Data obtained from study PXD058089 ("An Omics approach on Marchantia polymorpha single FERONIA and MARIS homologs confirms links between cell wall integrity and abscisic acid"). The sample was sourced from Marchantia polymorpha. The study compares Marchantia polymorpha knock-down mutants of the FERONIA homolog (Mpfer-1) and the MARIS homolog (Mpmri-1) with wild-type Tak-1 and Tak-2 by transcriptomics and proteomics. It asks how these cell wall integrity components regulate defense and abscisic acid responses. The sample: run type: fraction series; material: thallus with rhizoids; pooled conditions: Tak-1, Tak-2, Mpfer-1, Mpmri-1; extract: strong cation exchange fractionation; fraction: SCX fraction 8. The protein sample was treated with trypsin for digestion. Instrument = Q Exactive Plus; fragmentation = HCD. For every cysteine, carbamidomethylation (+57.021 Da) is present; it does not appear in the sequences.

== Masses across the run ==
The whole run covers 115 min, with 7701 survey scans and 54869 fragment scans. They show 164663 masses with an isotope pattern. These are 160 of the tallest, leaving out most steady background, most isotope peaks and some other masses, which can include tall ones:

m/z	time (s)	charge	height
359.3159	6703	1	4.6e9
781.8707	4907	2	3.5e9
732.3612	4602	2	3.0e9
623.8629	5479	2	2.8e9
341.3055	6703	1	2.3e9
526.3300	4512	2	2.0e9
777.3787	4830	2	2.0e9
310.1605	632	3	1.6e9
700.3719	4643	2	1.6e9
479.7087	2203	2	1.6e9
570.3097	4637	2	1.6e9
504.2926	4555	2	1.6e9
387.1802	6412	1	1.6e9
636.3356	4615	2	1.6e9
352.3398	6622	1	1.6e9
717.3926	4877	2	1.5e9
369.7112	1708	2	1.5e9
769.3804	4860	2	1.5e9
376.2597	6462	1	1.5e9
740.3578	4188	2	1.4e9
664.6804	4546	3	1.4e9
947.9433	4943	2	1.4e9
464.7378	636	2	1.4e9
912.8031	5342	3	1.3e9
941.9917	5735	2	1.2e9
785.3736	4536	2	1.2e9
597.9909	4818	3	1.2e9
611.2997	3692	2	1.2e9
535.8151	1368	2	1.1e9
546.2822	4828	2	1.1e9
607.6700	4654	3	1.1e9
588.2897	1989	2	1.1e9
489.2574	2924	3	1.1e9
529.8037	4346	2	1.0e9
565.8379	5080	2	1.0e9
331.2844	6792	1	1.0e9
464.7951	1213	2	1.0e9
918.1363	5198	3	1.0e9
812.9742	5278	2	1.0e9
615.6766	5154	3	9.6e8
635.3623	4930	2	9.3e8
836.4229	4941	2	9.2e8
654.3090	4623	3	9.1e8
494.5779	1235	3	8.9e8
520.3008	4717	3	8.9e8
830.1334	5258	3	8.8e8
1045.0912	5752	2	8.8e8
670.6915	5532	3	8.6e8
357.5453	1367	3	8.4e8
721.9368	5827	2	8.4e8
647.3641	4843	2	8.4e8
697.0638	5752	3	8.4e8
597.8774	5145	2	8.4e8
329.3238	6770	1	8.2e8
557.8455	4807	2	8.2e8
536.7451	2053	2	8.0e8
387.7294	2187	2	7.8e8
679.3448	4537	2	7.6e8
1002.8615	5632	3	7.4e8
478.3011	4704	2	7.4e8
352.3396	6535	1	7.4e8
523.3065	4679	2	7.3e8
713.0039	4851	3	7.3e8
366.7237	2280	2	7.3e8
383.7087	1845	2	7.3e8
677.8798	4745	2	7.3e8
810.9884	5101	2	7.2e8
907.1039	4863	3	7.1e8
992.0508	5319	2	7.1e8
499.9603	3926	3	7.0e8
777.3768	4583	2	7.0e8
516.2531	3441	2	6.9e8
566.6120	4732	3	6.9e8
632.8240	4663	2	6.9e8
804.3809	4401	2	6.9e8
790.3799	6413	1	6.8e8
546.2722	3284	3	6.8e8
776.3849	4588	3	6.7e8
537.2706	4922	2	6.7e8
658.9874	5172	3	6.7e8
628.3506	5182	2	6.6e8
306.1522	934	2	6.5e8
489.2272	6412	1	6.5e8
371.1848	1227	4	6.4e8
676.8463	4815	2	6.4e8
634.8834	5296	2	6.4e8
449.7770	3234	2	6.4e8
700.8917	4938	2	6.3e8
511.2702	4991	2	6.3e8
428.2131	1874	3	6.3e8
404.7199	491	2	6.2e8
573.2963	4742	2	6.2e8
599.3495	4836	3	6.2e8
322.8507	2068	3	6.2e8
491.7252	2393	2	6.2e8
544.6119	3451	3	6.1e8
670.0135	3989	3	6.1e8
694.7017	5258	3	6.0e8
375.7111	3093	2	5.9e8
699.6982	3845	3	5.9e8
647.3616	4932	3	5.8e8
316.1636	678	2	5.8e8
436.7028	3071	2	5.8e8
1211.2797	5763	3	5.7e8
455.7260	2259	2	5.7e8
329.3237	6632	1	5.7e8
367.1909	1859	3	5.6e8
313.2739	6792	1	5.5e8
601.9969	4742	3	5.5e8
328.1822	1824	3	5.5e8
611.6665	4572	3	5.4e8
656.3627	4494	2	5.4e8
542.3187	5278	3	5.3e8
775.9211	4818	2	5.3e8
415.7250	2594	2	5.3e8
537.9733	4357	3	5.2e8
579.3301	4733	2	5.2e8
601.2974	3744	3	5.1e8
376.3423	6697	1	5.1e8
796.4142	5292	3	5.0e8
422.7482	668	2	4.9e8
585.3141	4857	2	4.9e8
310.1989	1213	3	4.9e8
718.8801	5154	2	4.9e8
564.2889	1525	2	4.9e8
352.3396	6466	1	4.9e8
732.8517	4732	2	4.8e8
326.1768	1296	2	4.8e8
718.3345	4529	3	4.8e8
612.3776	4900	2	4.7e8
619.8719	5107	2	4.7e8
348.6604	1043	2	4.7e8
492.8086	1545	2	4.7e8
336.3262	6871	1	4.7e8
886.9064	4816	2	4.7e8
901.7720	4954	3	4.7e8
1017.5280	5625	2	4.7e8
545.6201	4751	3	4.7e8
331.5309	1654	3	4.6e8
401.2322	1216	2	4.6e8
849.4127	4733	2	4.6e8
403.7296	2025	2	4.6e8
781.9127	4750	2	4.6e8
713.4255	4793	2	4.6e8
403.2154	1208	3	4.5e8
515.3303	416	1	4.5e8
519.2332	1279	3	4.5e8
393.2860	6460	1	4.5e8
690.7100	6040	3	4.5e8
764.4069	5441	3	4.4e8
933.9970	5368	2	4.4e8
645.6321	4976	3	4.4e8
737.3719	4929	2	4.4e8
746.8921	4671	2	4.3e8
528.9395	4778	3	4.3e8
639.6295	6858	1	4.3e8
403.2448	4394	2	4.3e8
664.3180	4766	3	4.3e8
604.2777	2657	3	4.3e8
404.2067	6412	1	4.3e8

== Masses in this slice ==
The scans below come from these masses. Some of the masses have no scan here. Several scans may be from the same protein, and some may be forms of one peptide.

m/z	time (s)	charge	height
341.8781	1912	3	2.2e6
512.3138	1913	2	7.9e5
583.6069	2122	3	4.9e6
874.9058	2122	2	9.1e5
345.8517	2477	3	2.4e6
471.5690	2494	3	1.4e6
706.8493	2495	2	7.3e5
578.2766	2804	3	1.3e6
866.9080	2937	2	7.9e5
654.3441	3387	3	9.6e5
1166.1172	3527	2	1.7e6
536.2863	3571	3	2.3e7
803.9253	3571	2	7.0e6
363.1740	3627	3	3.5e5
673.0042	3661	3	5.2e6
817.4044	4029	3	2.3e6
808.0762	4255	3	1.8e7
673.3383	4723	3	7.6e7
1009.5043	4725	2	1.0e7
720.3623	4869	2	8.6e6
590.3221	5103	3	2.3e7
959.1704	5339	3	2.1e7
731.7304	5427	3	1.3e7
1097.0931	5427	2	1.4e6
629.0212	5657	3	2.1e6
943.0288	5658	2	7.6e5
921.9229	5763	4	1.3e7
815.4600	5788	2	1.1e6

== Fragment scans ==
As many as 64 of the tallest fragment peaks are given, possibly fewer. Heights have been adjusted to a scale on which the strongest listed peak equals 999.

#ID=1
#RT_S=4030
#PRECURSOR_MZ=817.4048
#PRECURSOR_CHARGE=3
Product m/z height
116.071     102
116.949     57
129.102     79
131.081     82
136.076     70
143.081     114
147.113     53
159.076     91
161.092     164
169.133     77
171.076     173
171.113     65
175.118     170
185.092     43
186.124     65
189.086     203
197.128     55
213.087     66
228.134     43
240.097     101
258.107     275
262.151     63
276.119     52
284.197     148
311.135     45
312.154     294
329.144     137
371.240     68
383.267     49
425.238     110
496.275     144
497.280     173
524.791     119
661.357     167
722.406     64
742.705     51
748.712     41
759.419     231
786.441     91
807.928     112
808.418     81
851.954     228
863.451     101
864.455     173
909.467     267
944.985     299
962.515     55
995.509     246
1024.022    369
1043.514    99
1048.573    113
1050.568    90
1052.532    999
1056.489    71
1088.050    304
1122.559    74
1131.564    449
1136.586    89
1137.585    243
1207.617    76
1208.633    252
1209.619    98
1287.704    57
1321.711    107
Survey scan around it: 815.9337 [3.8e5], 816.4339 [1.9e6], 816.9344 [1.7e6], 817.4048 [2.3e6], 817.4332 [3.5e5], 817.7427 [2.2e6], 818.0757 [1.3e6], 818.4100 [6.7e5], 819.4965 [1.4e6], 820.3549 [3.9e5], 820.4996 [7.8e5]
Candidate: STSAGGTADMQRPAAPVSYSQIVR
Confidence: high
Fragment ions: int. SA-CO (131.081) | imm Y (136.076) | int. AA (143.081) | int. SA (159.076) | a2 (161.092) | int. PV-CO (169.133) | b2-H2O (171.076) | y1 (175.118) | b2 (189.086) | int. PV (197.128) | b3-H2O (258.107) | b3 (276.119) | b4-H2O (329.144) | y9++ (524.791) | y13++ (722.406) | y14++ (786.441) | y15++ (851.954) | y16++ (909.467) | y17++ (944.985) | y18++ (995.509) | y19++ (1024.022) | y9 (1048.573) | y20++ (1052.532) | y21++ (1088.050) | y22-H2O++ (1122.559) | y22++ (1131.564) | y12 (1287.704)

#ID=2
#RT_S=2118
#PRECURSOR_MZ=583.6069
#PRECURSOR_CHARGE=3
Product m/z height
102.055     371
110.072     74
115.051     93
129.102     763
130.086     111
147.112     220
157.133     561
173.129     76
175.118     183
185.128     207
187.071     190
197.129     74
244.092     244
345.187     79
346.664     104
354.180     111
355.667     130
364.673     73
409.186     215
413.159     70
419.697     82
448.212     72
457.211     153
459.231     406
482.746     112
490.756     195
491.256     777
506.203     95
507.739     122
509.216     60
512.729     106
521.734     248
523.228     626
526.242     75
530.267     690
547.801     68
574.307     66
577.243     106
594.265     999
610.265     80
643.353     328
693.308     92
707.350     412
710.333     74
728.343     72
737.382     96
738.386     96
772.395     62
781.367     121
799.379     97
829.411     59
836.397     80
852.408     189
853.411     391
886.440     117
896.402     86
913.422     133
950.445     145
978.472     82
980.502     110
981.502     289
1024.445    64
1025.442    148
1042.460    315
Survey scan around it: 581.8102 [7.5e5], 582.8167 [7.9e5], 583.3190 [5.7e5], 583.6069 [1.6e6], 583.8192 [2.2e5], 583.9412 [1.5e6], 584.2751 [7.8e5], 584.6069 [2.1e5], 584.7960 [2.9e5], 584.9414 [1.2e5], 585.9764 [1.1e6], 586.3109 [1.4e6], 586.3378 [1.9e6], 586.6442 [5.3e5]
Candidate: QM(ox)HLTTAGGELANSM(ox)R
Confidence: high
Fragment ions: imm E (102.055) | imm H (110.072) | int. GG (115.051) | int. LA-CO (157.133) | y1 (175.118) | int. LA (185.128) | int. GE (187.071) | int. GGE (244.092) | y3-CH4SO (345.187) | y6++ (354.180) | b6-H2O++ (355.667) | b6++ (364.673) | y3 (409.186) | b3 (413.159) | b8-H2O++ (419.697) | b9-H2O++ (448.212) | b9++ (457.211) | y4-CH4SO (459.231) | y4-NH3 (506.203) | b4-NH3 (509.216) | b10-H2O++ (512.729) | b10++ (521.734) | y4 (523.228) | b4 (526.242) | y5-CH4SO (530.267) | y5-NH3 (577.243) | y5 (594.265) | b5-NH3 (610.265) | y6-CH4SO (643.353) | y6 (707.350) | b6-H2O (710.333) | b6 (728.343) | y7-CH4SO (772.395) | b7-H2O (781.367) | b7 (799.379) | y8-CH4SO (829.411) | y7 (836.397) | y9-CH4SO (886.440) | b9 (913.422) | b10-H2O (1024.445) | b10-NH3 (1025.442) | b10 (1042.460)

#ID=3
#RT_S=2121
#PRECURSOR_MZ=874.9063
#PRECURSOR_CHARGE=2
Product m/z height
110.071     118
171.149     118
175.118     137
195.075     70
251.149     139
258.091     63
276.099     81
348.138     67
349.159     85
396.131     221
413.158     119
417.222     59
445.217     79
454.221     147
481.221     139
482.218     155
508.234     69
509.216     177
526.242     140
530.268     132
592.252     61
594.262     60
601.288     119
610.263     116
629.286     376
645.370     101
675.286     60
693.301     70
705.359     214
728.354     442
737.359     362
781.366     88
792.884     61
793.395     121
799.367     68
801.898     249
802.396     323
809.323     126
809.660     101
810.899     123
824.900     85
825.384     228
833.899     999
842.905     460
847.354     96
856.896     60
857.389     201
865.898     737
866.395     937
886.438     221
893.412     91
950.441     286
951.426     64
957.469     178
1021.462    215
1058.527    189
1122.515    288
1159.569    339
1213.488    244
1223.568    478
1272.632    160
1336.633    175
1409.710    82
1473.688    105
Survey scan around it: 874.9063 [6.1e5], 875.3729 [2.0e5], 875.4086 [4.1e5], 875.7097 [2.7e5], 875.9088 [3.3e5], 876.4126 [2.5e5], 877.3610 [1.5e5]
Same neutral mass as scan 2, in a different charge state and at about the same time. The peaks in common include scan 2's b3, b4, b7, y1 and y5.
Candidate: QM(ox)HLTTAGGELANSM(ox)R
Confidence: high
Fragment ions: imm H (110.071) | y1 (175.118) | int. HL (251.149) | b2-H2O (258.091) | b2 (276.099) | b3-CH4SO (349.159) | b3-NH3 (396.131) | b3 (413.158) | b4-H2O (508.234) | b4-NH3 (509.216) | b4 (526.242) | y5-CH4SO (530.268) | y5 (594.262) | b5-NH3 (610.263) | y14-CH4SO++ (705.359) | y14++ (737.359) | b7-H2O (781.366) | b7 (799.367) | parent-CH4SO++ (842.905) | parent-H2O++ (865.898) | parent-NH3++ (866.395) | y9-CH4SO (886.438) | y8 (893.412) | y9 (950.441) | y10-CH4SO (957.469) | y10 (1021.462) | y11 (1122.515) | y12-CH4SO (1159.569) | y12 (1223.568) | y13 (1336.633) | y14-CH4SO (1409.710) | y14 (1473.688)

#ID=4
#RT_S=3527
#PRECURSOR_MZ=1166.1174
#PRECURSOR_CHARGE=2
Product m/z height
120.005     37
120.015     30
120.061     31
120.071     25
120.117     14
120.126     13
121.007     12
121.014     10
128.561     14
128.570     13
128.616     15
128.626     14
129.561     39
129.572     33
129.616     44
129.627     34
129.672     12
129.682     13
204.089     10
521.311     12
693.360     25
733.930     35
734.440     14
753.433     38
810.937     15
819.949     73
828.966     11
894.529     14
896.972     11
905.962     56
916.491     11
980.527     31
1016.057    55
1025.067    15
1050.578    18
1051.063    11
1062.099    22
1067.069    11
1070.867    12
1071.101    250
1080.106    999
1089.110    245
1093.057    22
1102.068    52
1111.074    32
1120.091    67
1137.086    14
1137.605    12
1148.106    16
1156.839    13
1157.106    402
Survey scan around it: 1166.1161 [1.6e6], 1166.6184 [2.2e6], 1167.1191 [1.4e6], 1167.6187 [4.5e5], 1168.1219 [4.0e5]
Candidate: none found

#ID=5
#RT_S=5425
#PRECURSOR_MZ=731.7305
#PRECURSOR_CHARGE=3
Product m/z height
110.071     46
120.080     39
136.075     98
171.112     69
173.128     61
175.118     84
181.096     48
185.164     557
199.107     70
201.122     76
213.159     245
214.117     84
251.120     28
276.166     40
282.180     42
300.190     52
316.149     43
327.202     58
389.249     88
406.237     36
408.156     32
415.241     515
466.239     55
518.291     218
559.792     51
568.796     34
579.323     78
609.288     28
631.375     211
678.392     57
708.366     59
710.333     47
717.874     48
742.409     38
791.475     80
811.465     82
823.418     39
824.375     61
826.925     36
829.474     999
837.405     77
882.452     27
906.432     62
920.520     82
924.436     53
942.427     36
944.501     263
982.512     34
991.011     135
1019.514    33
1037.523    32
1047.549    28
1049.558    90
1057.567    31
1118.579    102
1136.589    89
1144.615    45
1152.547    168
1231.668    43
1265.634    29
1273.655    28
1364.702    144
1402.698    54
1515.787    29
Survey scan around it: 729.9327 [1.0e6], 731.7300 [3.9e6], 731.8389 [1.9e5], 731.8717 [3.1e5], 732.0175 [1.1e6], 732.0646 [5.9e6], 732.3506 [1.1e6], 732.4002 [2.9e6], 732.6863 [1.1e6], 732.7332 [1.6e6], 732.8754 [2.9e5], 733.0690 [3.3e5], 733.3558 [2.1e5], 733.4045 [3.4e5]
Candidate: VLSLQHLEESLDPTIELTR
Confidence: high
Fragment ions: imm H (110.071) | int. PT-CO (171.112) | int. LS-CO (173.128) | y1 (175.118) | int. PT-H2O (181.096) | a2 (185.164) | int. PT (199.107) | int. LS (201.122) | b2 (213.159) | y2 (276.166) | b3-H2O (282.180) | b3 (300.190) | int. SLD (316.149) | y3 (389.249) | y7-H2O++ (406.237) | y7++ (415.241) | int. SLQH (466.239) | y4 (518.291) | b10-H2O++ (559.792) | b10++ (568.796) | y5 (631.375) | b6 (678.392) | b7 (791.475) | y7-H2O (811.465) | y14++ (826.925) | y7 (829.474) | b8 (920.520) | y8 (944.501) | y17++ (991.011) | y18++ (1047.549) | b9 (1049.558) | b10-H2O (1118.579) | b10 (1136.589) | y10 (1144.615) | b11-H2O (1231.668) | y11 (1273.655) | b12 (1364.702) | y12 (1402.698) | y13 (1515.787)

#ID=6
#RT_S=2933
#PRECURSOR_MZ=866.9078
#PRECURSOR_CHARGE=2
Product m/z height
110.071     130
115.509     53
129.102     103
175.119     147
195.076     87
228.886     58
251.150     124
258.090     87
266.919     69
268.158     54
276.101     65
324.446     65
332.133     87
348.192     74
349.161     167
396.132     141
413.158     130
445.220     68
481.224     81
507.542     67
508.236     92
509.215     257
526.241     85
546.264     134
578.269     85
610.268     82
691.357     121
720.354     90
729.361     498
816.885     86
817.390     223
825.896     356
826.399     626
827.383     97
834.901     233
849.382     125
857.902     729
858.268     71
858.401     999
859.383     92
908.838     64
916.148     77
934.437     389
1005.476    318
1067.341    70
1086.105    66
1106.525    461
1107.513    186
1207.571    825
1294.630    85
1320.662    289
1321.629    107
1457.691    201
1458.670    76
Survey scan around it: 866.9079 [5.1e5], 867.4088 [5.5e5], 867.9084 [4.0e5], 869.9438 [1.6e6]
Against scan 3, this peptide measures about 16.00 Da lighter. Recurring here: that scan's b2, b3, b4 and y1. Shifted by that mass: that scan's y5 to 578.269, y9 to 934.437, y10 to 1005.476, y11 to 1106.525, y12 to 1207.571.
Candidate: QM(ox)HLTTAGGELANSMR
Confidence: high
Fragment ions: imm H (110.071) | y1 (175.119) | int. HL (251.150) | b2-H2O (258.090) | b2 (276.101) | b3-CH4SO (349.161) | b3-NH3 (396.132) | b3 (413.158) | b4-H2O (508.236) | b4-NH3 (509.215) | b4 (526.241) | y5 (578.269) | b5-NH3 (610.268) | y6 (691.357) | y14-H2O++ (720.354) | y14++ (729.361) | parent-H2O++ (857.902) | parent-NH3++ (858.401) | y9 (934.437) | y10 (1005.476) | y11 (1106.525) | y12 (1207.571) | y13 (1320.662)

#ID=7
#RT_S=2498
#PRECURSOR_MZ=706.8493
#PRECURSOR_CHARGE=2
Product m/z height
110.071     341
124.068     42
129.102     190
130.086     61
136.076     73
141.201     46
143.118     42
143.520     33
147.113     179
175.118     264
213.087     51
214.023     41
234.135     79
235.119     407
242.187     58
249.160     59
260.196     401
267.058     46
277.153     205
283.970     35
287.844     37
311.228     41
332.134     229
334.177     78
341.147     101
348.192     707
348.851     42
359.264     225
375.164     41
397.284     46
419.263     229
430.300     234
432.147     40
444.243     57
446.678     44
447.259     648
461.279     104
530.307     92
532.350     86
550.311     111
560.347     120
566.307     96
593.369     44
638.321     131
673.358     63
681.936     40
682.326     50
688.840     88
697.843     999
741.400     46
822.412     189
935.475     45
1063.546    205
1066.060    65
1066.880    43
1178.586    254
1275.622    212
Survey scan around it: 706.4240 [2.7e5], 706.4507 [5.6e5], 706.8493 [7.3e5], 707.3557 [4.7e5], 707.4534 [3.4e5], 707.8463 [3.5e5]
Candidate: HPDQLYEGGLQR
Confidence: high
Fragment ions: imm H (110.071) | imm Y (136.076) | y1 (175.118) | b2 (235.119) | b3-H2O (332.134) | int. PDQ (341.147) | y5 (530.307) | y11++ (638.321) | parent-H2O++ (697.843) | y7 (822.412) | y9 (1063.546) | y10 (1178.586) | y11 (1275.622)

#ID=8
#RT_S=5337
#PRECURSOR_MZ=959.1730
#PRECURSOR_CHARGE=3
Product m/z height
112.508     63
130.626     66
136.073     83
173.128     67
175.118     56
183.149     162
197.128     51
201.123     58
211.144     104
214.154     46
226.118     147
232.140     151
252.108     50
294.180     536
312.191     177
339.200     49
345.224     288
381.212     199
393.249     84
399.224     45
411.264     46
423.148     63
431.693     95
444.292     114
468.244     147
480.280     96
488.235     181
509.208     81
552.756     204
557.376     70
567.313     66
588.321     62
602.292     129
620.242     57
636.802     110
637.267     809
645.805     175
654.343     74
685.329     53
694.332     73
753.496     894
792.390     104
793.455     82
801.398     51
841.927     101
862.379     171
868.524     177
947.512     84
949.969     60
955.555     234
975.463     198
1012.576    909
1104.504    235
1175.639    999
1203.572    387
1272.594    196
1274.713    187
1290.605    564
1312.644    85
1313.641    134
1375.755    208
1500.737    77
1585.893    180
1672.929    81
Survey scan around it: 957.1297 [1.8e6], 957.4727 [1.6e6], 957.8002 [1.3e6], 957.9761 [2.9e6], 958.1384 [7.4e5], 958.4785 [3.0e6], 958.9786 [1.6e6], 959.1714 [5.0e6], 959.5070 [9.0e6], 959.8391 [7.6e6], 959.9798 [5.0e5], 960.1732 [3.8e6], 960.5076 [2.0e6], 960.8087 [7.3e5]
Candidate: HNGEAQPQLEVSPITVYGSDPVLVLGR
Confidence: high
Fragment ions: imm Y (136.073) | int. TV-CO (173.128) | y1 (175.118) | int. PI-CO (183.149) | int. PV (197.128) | int. TV (201.123) | int. PI (211.144) | int. QP (226.118) | y2 (232.140) | b2 (252.108) | int. PIT-H2O (294.180) | int. PIT (312.191) | int. PQL (339.200) | y3 (345.224) | int. SPIT (399.224) | int. YGSD (423.148) | b8++ (431.693) | y4 (444.292) | int. PQLE (468.244) | b9++ (488.235) | b5 (509.208) | b10++ (552.756) | y5 (557.376) | int. PQLEV (567.313) | y11++ (588.321) | b11++ (602.292) | b6-NH3 (620.242) | b12-H2O++ (636.802) | b6 (637.267) | b12++ (645.805) | int. PQLEVS (654.343) | b13-H2O++ (685.329) | b13++ (694.332) | y7 (753.496) | b15-H2O++ (792.390) | y15++ (793.455) | b15++ (801.398) | b16-H2O++ (841.927) | b8 (862.379) | y8 (868.524) | y9 (955.555) | b9 (975.463) | y10 (1012.576) | b10 (1104.504) | y11 (1175.639) | b11 (1203.572) | b12-H2O (1272.594) | y12 (1274.713) | b12 (1290.605) | y13 (1375.755) | b14 (1500.737) | y15 (1585.893) | y16 (1672.929)

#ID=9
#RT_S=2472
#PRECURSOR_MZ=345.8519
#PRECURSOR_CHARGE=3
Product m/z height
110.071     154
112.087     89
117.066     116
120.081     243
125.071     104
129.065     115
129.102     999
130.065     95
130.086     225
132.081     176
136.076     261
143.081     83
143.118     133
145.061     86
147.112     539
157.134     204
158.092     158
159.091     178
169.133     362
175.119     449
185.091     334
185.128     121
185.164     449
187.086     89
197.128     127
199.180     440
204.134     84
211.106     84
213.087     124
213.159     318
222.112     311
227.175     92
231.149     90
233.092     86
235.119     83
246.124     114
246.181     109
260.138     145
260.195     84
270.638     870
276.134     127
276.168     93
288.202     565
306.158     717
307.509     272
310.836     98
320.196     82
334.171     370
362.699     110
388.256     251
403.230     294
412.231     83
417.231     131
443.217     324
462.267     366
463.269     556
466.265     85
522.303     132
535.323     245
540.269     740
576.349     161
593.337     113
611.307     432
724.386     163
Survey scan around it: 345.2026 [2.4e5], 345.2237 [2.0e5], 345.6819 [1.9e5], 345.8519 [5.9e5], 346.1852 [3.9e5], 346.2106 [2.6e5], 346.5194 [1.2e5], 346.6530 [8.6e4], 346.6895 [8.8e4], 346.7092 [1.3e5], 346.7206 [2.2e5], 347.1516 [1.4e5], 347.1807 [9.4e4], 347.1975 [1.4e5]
Candidate: DPVLAPHMR
Confidence: high
Fragment ions: imm H (110.071) | imm R-NH3 (112.087) | y1-NH3 (158.092) | y1 (175.119) | a2 (185.091) | b2 (213.087) | y3++ (222.112) | y4++ (270.638) | y2 (306.158) | y8+++ (307.509) | y6++ (362.699) | y7++ (412.231) | y3 (443.217) | y4 (540.269) | y5 (611.307) | y6 (724.386)

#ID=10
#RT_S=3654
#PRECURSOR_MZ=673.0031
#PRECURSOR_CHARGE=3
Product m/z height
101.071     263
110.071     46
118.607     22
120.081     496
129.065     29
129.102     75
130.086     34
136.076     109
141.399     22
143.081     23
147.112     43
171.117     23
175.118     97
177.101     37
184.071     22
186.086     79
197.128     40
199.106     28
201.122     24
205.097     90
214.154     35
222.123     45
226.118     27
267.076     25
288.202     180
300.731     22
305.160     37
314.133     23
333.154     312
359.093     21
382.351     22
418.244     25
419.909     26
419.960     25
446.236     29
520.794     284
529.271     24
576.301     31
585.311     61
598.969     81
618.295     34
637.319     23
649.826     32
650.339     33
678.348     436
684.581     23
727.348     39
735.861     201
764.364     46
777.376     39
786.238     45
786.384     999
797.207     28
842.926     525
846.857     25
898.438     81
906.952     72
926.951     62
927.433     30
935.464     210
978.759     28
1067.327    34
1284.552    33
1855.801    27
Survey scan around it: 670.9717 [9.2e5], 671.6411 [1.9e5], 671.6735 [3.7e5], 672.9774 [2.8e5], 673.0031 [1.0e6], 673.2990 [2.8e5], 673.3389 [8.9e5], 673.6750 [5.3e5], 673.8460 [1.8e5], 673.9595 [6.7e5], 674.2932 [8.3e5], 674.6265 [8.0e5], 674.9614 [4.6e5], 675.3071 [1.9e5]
Candidate: FGQITDGEEPRPTTAELR
Confidence: high
Fragment ions: imm Q (101.071) | imm F (120.081) | y1 (175.118) | a2 (177.101) | int. GQ (186.086) | int. PT (199.106) | b2 (205.097) | y2 (288.202) | a3 (305.160) | b3 (333.154) | a4 (418.244) | b4 (446.236) | y9++ (520.794) | b5-H2O (529.271) | y10++ (585.311) | y12++ (678.348) | y13-NH3++ (727.348) | y13++ (735.861) | y14-H2O++ (777.376) | y14++ (786.384) | y15++ (842.926) | y16-NH3++ (898.438) | y16++ (906.952) | y17-NH3++ (926.951) | y17++ (935.464)

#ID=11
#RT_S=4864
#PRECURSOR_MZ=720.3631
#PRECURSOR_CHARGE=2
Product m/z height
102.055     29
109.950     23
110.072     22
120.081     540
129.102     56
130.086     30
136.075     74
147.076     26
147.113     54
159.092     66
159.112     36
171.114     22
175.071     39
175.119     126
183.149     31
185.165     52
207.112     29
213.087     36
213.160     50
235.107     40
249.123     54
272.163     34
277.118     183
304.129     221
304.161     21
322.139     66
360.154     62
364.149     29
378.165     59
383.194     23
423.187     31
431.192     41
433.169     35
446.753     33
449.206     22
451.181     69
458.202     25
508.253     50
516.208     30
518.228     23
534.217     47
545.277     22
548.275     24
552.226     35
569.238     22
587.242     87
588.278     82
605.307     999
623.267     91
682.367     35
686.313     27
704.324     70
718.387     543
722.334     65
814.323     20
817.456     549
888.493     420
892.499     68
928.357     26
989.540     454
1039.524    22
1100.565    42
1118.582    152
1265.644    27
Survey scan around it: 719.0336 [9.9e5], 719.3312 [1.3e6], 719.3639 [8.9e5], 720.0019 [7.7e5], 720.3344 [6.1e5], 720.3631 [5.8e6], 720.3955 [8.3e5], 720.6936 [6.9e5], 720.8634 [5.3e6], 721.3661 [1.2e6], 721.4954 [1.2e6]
Candidate: SSFETAVIPGFER
Confidence: high
Fragment ions: imm E (102.055) | imm F (120.081) | a2 (147.076) | int. AV (171.114) | b2 (175.071) | y1 (175.119) | int. VI-CO (185.165) | int. SF-CO (207.112) | int. VI (213.160) | int. SF (235.107) | int. FE-CO (249.123) | int. TAV (272.163) | int. FE (277.118) | b3-H2O (304.129) | y2 (304.161) | b3 (322.139) | int. FET-H2O (360.154) | int. SFE (364.149) | int. FET (378.165) | a4 (423.187) | int. PGFE (431.192) | b4-H2O (433.169) | int. FETA (449.206) | b4 (451.181) | y4 (508.253) | b5-H2O (534.217) | b5 (552.226) | y5-NH3 (588.278) | y5 (605.307) | b6 (623.267) | b7-H2O (704.324) | y6 (718.387) | b7 (722.334) | y7 (817.456) | y8 (888.493) | y9 (989.540) | y10-H2O (1100.565) | y10 (1118.582) | y11 (1265.644)

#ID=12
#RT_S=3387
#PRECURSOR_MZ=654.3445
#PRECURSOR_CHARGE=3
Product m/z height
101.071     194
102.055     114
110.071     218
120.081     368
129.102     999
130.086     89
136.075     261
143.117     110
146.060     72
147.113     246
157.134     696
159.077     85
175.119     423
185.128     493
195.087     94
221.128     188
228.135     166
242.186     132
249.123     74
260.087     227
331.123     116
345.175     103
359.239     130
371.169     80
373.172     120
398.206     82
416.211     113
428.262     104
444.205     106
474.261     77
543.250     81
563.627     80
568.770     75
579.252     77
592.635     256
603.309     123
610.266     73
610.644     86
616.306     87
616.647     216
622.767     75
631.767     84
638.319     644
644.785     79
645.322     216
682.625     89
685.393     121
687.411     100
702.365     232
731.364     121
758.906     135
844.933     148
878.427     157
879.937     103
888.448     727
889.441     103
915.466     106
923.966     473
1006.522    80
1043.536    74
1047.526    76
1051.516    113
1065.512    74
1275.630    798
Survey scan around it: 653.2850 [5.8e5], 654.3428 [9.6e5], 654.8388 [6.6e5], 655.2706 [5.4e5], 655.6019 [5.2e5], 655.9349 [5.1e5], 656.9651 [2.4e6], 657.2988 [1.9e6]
Candidate: IASGDLKPGDKFQEDALR selected as M+1
Confidence: high
Fragment ions: imm Q (101.071) | imm E (102.055) | imm F (120.081) | a2 (157.134) | int. AS (159.077) | y1 (175.119) | b2 (185.128) | int. LK (242.186) | int. SGD (260.087) | int. ASGD (331.123) | y3 (359.239) | int. SGDL (373.172) | int. KPGD (398.206) | a5 (416.211) | b5 (444.205) | y4 (474.261) | y15+++ (563.627) | y16+++ (592.635) | y5 (603.309) | y11++ (638.319) | b7 (685.393) | y12++ (702.365) | y6 (731.364) | y13++ (758.906) | y15++ (844.933) | y7 (878.427) | y16-NH3++ (879.937) | y16++ (888.448) | y17++ (923.966) | y8 (1006.522) | y11 (1275.630)

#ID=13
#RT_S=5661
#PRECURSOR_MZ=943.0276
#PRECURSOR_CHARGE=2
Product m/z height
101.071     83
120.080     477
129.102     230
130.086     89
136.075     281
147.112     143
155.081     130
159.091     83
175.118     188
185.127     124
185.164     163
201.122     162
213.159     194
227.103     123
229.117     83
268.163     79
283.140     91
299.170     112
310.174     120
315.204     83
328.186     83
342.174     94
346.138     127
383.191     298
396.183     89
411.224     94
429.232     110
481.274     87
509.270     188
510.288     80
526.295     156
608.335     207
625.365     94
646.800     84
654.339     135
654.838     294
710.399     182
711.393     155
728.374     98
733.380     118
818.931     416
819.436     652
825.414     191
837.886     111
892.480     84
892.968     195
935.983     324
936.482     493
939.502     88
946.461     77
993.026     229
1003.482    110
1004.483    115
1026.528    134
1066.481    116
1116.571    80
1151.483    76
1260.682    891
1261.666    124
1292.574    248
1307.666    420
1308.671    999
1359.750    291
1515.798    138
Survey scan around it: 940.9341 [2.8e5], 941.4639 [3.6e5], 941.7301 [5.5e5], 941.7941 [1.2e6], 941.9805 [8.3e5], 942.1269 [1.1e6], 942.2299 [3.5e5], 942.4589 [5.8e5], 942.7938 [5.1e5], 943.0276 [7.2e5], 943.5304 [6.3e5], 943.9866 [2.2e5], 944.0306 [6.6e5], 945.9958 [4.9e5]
Candidate: LANAGVVPVLEATMTLTGK
Confidence: fairly high
Fragment ions: y1-H2O (129.102) | y1-NH3 (130.086) | y1 (147.112) | b2 (185.127) | b3 (299.170) | b6-NH3 (509.270) | b6 (526.295) | b7-NH3 (608.335) | b7 (625.365) | y12 (1260.682) | y13 (1359.750)

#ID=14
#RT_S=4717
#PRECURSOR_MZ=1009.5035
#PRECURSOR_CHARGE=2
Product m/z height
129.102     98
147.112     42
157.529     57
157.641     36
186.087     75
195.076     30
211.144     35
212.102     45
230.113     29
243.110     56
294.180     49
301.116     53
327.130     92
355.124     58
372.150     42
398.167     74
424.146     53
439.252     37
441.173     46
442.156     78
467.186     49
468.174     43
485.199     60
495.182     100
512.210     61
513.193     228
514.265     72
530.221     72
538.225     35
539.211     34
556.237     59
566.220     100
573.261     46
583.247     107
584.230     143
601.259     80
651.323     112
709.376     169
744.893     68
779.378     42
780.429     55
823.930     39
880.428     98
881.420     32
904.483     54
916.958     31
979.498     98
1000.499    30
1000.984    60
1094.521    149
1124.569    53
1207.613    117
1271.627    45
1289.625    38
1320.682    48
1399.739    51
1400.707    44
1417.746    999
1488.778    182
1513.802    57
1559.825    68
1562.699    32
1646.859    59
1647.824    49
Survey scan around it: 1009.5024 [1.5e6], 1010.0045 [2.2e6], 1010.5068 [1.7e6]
Candidate: ANGESAAPLLDVTQHGYFK
Confidence: high
Fragment ions: y1-H2O (129.102) | y1 (147.112) | b2 (186.087) | int. PL (211.144) | int. TQ-H2O (212.102) | int. TQ (230.113) | b3 (243.110) | y2 (294.180) | int. NGE (301.116) | b4-NH3 (355.124) | b4 (372.150) | int. PLLD (439.252) | b5-H2O (441.173) | b5-NH3 (442.156) | b6-H2O (512.210) | b6-NH3 (513.193) | y4 (514.265) | b6 (530.221) | a7 (573.261) | b7-H2O (583.247) | b7-NH3 (584.230) | b7 (601.259) | y5 (651.323) | y12++ (709.376) | y13++ (744.893) | y6 (779.378) | y15++ (823.930) | y7 (880.428) | y17++ (916.958) | y8 (979.498) | parent-H2O++ (1000.499) | parent-NH3++ (1000.984) | y9 (1094.521) | y10 (1207.613) | y11 (1320.682) | y12-H2O (1399.739) | y12-NH3 (1400.707) | y12 (1417.746) | y13 (1488.778) | y14 (1559.825) | y15 (1646.859)

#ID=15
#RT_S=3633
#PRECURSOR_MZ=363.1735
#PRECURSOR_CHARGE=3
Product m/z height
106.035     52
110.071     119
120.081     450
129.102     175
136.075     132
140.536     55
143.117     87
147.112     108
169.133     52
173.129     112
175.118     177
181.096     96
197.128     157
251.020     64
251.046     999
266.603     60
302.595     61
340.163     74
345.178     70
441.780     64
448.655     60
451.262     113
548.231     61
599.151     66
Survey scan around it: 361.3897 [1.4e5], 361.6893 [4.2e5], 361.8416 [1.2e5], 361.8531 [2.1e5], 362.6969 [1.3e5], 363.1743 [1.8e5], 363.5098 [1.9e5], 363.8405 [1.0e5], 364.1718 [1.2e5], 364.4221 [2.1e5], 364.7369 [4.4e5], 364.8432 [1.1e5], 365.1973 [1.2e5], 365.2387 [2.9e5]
Candidate: no peptide assigned

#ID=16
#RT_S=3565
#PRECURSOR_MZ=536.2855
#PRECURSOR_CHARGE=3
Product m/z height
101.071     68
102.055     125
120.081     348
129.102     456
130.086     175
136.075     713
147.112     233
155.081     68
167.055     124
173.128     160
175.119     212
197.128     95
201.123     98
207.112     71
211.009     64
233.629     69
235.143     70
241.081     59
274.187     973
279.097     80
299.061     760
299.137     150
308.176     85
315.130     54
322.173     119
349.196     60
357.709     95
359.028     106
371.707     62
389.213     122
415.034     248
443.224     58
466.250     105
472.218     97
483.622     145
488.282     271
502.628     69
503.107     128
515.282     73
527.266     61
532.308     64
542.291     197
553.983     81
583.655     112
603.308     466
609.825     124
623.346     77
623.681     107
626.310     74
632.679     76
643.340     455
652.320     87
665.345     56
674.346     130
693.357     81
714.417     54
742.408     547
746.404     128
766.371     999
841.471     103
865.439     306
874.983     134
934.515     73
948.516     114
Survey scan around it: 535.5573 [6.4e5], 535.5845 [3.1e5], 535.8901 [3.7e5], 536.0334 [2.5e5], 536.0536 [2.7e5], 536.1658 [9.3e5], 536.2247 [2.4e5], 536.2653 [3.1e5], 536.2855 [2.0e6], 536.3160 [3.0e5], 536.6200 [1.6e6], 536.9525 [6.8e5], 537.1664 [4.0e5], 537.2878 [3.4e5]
Candidate: SLKGEQVVYDVDVR
Confidence: high
Fragment ions: imm Q (101.071) | imm E (102.055) | imm Y (136.075) | a2 (173.128) | y1 (175.119) | b2 (201.123) | y2 (274.187) | int. YD (279.097) | int. GEQ (315.130) | b6++ (322.173) | b7++ (371.707) | y3 (389.213) | int. KGEQ (443.224) | y4 (488.282) | b5 (515.282) | y5 (603.308) | b11++ (609.825) | b6-NH3 (626.310) | b6 (643.340) | a7 (714.417) | b7 (742.408) | y6 (766.371) | b8 (841.471) | y7 (865.439)

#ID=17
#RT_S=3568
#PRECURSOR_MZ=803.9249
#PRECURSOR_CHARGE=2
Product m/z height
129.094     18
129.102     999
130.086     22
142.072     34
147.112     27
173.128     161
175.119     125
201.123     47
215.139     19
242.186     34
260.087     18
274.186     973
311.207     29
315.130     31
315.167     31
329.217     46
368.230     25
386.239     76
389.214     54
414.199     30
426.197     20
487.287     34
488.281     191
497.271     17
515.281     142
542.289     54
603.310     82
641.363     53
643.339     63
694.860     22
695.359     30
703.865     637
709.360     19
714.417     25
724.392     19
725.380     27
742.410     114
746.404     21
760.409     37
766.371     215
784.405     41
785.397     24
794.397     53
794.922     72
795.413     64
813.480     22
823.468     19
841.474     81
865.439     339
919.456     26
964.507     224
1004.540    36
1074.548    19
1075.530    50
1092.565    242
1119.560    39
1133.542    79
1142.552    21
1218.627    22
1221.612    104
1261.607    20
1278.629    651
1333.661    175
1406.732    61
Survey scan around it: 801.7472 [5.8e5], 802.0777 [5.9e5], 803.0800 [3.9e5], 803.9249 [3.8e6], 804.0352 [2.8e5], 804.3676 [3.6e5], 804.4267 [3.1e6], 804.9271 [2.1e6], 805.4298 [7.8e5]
The same neutral mass as scan 16, in a different charge state and at about the same time. Shared peaks include that scan's b8, y1, y2, y3, y4, y5, y6 and y7.
Candidate: SLKGEQVVYDVDVR
Confidence: high
Fragment ions: a2 (173.128) | y1 (175.119) | b2 (201.123) | int. LK (242.186) | y2 (274.186) | b3-H2O (311.207) | int. GEQ (315.130) | int. KGE (315.167) | b3 (329.217) | b4-H2O (368.230) | b4 (386.239) | y3 (389.214) | int. GEQV (414.199) | a5 (487.287) | y4 (488.281) | b5-H2O (497.271) | b5 (515.281) | y5 (603.310) | b6 (643.339) | y12-H2O++ (694.860) | y12-NH3++ (695.359) | y12++ (703.865) | a7 (714.417) | b7-H2O (724.392) | b7-NH3 (725.380) | b7 (742.410) | y13++ (760.409) | y6 (766.371) | parent-H2O++ (794.922) | parent-NH3++ (795.413) | a8 (813.480) | b8-H2O (823.468) | b8 (841.474) | y7 (865.439) | y8 (964.507) | b9 (1004.540) | y9-H2O (1074.548) | y9-NH3 (1075.530) | y9 (1092.565) | b10 (1119.560) | b11 (1218.627) | y10 (1221.612) | y11-NH3 (1261.607) | y11 (1278.629) | b12 (1333.661) | y12 (1406.732)

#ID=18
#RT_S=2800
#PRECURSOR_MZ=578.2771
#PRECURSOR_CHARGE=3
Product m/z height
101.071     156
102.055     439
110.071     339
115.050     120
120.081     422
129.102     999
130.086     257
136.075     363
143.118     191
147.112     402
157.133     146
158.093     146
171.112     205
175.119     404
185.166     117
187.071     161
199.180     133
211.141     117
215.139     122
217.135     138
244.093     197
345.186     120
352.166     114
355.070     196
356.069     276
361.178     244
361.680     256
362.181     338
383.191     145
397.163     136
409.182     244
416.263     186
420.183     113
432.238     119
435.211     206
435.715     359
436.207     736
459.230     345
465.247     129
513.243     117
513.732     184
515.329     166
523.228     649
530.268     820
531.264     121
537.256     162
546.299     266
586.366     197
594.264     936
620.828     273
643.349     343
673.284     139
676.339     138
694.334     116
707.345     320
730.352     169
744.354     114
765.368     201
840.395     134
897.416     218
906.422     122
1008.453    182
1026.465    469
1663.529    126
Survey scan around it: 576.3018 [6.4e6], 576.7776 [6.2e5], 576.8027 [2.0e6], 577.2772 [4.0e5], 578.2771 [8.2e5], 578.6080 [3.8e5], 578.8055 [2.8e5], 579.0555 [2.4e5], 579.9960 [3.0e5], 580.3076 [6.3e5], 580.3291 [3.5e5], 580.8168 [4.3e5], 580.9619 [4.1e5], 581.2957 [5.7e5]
Compared with scan 3, this peptide measures about 15.99 Da lighter. Recurring here: scan 3's y1 and y5. Moved by the same mass: scan 3's b3 to 397.163.
Candidate: QMHLTTAGGELANSM(ox)R
Confidence: high
Fragment ions: a1 (101.071) | imm E (102.055) | imm H (110.071) | y1-NH3 (158.093) | y1 (175.119) | int. GGE (244.093) | y3-CH4SO (345.186) | b7-H2O++ (383.191) | b3 (397.163) | y3 (409.182) | y4-CH4SO (459.230) | b10++ (513.732) | y4 (523.228) | y5-CH4SO (530.268) | y5 (594.264) | y6-CH4SO (643.349) | b6-H2O (694.334) | y6 (707.345) | b7-H2O (765.368) | b8 (840.395) | b9 (897.416) | b10-H2O (1008.453) | b10 (1026.465)

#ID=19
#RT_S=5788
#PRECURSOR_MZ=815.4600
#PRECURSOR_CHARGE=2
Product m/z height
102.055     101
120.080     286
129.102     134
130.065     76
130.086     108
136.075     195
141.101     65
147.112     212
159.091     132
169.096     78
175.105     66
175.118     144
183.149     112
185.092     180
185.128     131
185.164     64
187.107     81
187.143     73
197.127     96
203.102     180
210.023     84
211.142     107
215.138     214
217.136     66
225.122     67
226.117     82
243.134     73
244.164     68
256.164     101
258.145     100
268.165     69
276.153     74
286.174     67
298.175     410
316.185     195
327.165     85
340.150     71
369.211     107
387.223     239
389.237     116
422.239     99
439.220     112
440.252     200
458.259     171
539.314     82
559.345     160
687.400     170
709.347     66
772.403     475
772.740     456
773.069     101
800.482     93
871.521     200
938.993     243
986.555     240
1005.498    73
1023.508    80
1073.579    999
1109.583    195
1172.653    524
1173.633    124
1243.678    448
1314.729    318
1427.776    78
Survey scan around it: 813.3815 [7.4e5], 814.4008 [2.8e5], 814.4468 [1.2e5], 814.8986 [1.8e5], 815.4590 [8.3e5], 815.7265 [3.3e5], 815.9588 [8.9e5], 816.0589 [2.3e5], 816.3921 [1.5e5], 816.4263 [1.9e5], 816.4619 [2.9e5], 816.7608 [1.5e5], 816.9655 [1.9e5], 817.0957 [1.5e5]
Candidate: TTLAAVSDALQKGLLE
Confidence: high
Fragment ions: imm E (102.055) | int. VS-H2O (169.096) | a2 (175.105) | b2-H2O (185.092) | int. LA (185.128) | int. VS (187.107) | int. TL-CO (187.143) | int. TL-H2O (197.127) | b2 (203.102) | int. TL (215.138) | y2-H2O (243.134) | int. LAA (256.164) | int. AVS (258.145) | int. TLA-H2O (268.165) | int. TLA (286.174) | b3-H2O (298.175) | b3 (316.185) | b4-H2O (369.211) | b4 (387.223) | b5-H2O (440.252) | b5 (458.259) | b6-H2O (539.314) | y5 (559.345) | y6 (687.400) | y7 (800.482) | y8 (871.521) | y9 (986.555) | y10 (1073.579) | y11 (1172.653) | y12 (1243.678) | y13 (1314.729)

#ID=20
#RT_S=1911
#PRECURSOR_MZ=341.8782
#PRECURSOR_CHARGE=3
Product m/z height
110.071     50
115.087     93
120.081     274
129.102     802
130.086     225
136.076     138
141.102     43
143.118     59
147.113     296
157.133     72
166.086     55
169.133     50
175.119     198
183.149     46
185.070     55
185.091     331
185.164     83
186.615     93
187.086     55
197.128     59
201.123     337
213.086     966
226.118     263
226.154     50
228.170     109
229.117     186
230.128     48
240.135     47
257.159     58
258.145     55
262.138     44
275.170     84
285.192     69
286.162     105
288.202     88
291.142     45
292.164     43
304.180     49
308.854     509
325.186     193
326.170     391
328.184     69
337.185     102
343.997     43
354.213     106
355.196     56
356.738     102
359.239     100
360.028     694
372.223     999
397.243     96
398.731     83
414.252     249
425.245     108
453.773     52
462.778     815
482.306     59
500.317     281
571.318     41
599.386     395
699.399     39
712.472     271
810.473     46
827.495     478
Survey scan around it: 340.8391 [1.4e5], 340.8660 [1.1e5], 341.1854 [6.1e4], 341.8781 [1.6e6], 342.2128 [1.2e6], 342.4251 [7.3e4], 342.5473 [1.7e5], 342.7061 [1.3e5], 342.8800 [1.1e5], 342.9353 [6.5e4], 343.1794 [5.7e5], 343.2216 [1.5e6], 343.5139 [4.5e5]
Candidate: VPDIVKPQK
Confidence: high
Fragment ions: y1-H2O (129.102) | y1-NH3 (130.086) | y1 (147.113) | a2 (169.133) | y3++ (186.615) | b2 (197.128) | y2-H2O (257.159) | y2-NH3 (258.145) | y2 (275.170) | y8+++ (308.854) | int. PDI (326.170) | int. DIV (328.184) | y3-H2O (354.213) | y3-NH3 (355.196) | y6++ (356.738) | y3 (372.223) | y7++ (414.252) | y8-H2O++ (453.773) | y8++ (462.778) | y4-H2O (482.306) | y4 (500.317) | y5 (599.386) | y6 (712.472) | y7-NH3 (810.473) | y7 (827.495)

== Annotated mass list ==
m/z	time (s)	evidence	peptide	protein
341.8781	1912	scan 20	VPDIVKPQK	Sec1 family domain-containing protein MIP3 (A0A176WNA9)
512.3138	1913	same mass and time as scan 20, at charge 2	VPDIVKPQK	Sec1 family domain-containing protein MIP3 (A0A176WNA9)
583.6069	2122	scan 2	QM(ox)HLTTAGGELANSM(ox)R	Enhancer of mRNA-decapping protein 4 C-terminal domain-containing protein (A0A176WFF4)
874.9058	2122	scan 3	QM(ox)HLTTAGGELANSM(ox)R	Enhancer of mRNA-decapping protein 4 C-terminal domain-containing protein (A0A176WFF4)
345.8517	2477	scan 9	DPVLAPHMR	Enhancer of mRNA-decapping protein 4 C-terminal domain-containing protein (A0A176WFF4)
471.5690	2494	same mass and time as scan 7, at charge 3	HPDQLYEGGLQR	AAA+ ATPase domain-containing protein (A0A176VZ70)
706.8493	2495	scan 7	HPDQLYEGGLQR	AAA+ ATPase domain-containing protein (A0A176VZ70)
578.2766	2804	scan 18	QMHLTTAGGELANSM(ox)R	Enhancer of mRNA-decapping protein 4 C-terminal domain-containing protein (A0A176WFF4)
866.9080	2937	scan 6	QM(ox)HLTTAGGELANSMR	Enhancer of mRNA-decapping protein 4 C-terminal domain-containing protein (A0A176WFF4)
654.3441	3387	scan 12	IASGDLKPGDKFQEDALR selected as M+1	AAA+ ATPase domain-containing protein (A0A176VZ70)
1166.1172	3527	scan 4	unknown	-
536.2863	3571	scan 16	SLKGEQVVYDVDVR	Enhancer of mRNA-decapping protein 4 C-terminal domain-containing protein (A0A176WFF4)
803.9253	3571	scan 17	SLKGEQVVYDVDVR	Enhancer of mRNA-decapping protein 4 C-terminal domain-containing protein (A0A176WFF4)
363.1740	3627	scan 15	unknown	-
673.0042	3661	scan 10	FGQITDGEEPRPTTAELR	AAA+ ATPase domain-containing protein (A0A176VZ70)
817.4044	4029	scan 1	STSAGGTADMQRPAAPVSYSQIVR	Sec1 family domain-containing protein MIP3 (A0A176WNA9)
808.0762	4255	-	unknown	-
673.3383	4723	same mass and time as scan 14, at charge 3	ANGESAAPLLDVTQHGYFK	Large ribosomal subunit protein uL15/eL18 domain-containing protein (A0A176WUG8)
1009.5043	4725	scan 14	ANGESAAPLLDVTQHGYFK	Large ribosomal subunit protein uL15/eL18 domain-containing protein (A0A176WUG8)
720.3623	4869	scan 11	SSFETAVIPGFER	Enhancer of mRNA-decapping protein 4 C-terminal domain-containing protein (A0A176WFF4)
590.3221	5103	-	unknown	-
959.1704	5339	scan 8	HNGEAQPQLEVSPITVYGSDPVLVLGR	Enhancer of mRNA-decapping protein 4 C-terminal domain-containing protein (A0A176WFF4)
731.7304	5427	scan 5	VLSLQHLEESLDPTIELTR	Enhancer of mRNA-decapping protein 4 C-terminal domain-containing protein (A0A176WFF4)
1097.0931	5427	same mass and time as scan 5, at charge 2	VLSLQHLEESLDPTIELTR	Enhancer of mRNA-decapping protein 4 C-terminal domain-containing protein (A0A176WFF4)
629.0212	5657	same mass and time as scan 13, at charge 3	LANAGVVPVLEATMTLTGK	Uncharacterized protein (A0A176VZU1)
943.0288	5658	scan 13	LANAGVVPVLEATMTLTGK	Uncharacterized protein (A0A176VZU1)
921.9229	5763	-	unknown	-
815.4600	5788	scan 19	TTLAAVSDALQKGLLE	Enhancer of mRNA-decapping protein 4 C-terminal domain-containing protein (A0A176WFF4)

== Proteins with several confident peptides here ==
- Scans 1 and 20: 2 peptides of Sec1 family domain-containing protein MIP3 (AXG93_2891s1360, A0A176WNA9). These scans cover residues 443-466 and 696-704 of its 890 residues.
- Scans 2, 3, 5, 6, 8, 9, 11, 16, 17, 18 and 19: 7 peptides of Enhancer of mRNA-decapping protein 4 C-terminal domain-containing protein (AXG93_4421s1190, A0A176WFF4). These scans cover residues 285-325, 1280-1295, 1335-1347, 1441-1459, 1540-1548 and 1561-1576 of its 1590 residues.
- Scans 7, 10 and 12: 3 peptides of AAA+ ATPase domain-containing protein (AXG93_4601s1370, A0A176VZ70). These scans cover residues 98-115, 279-290 and 340-357 of its 517 residues.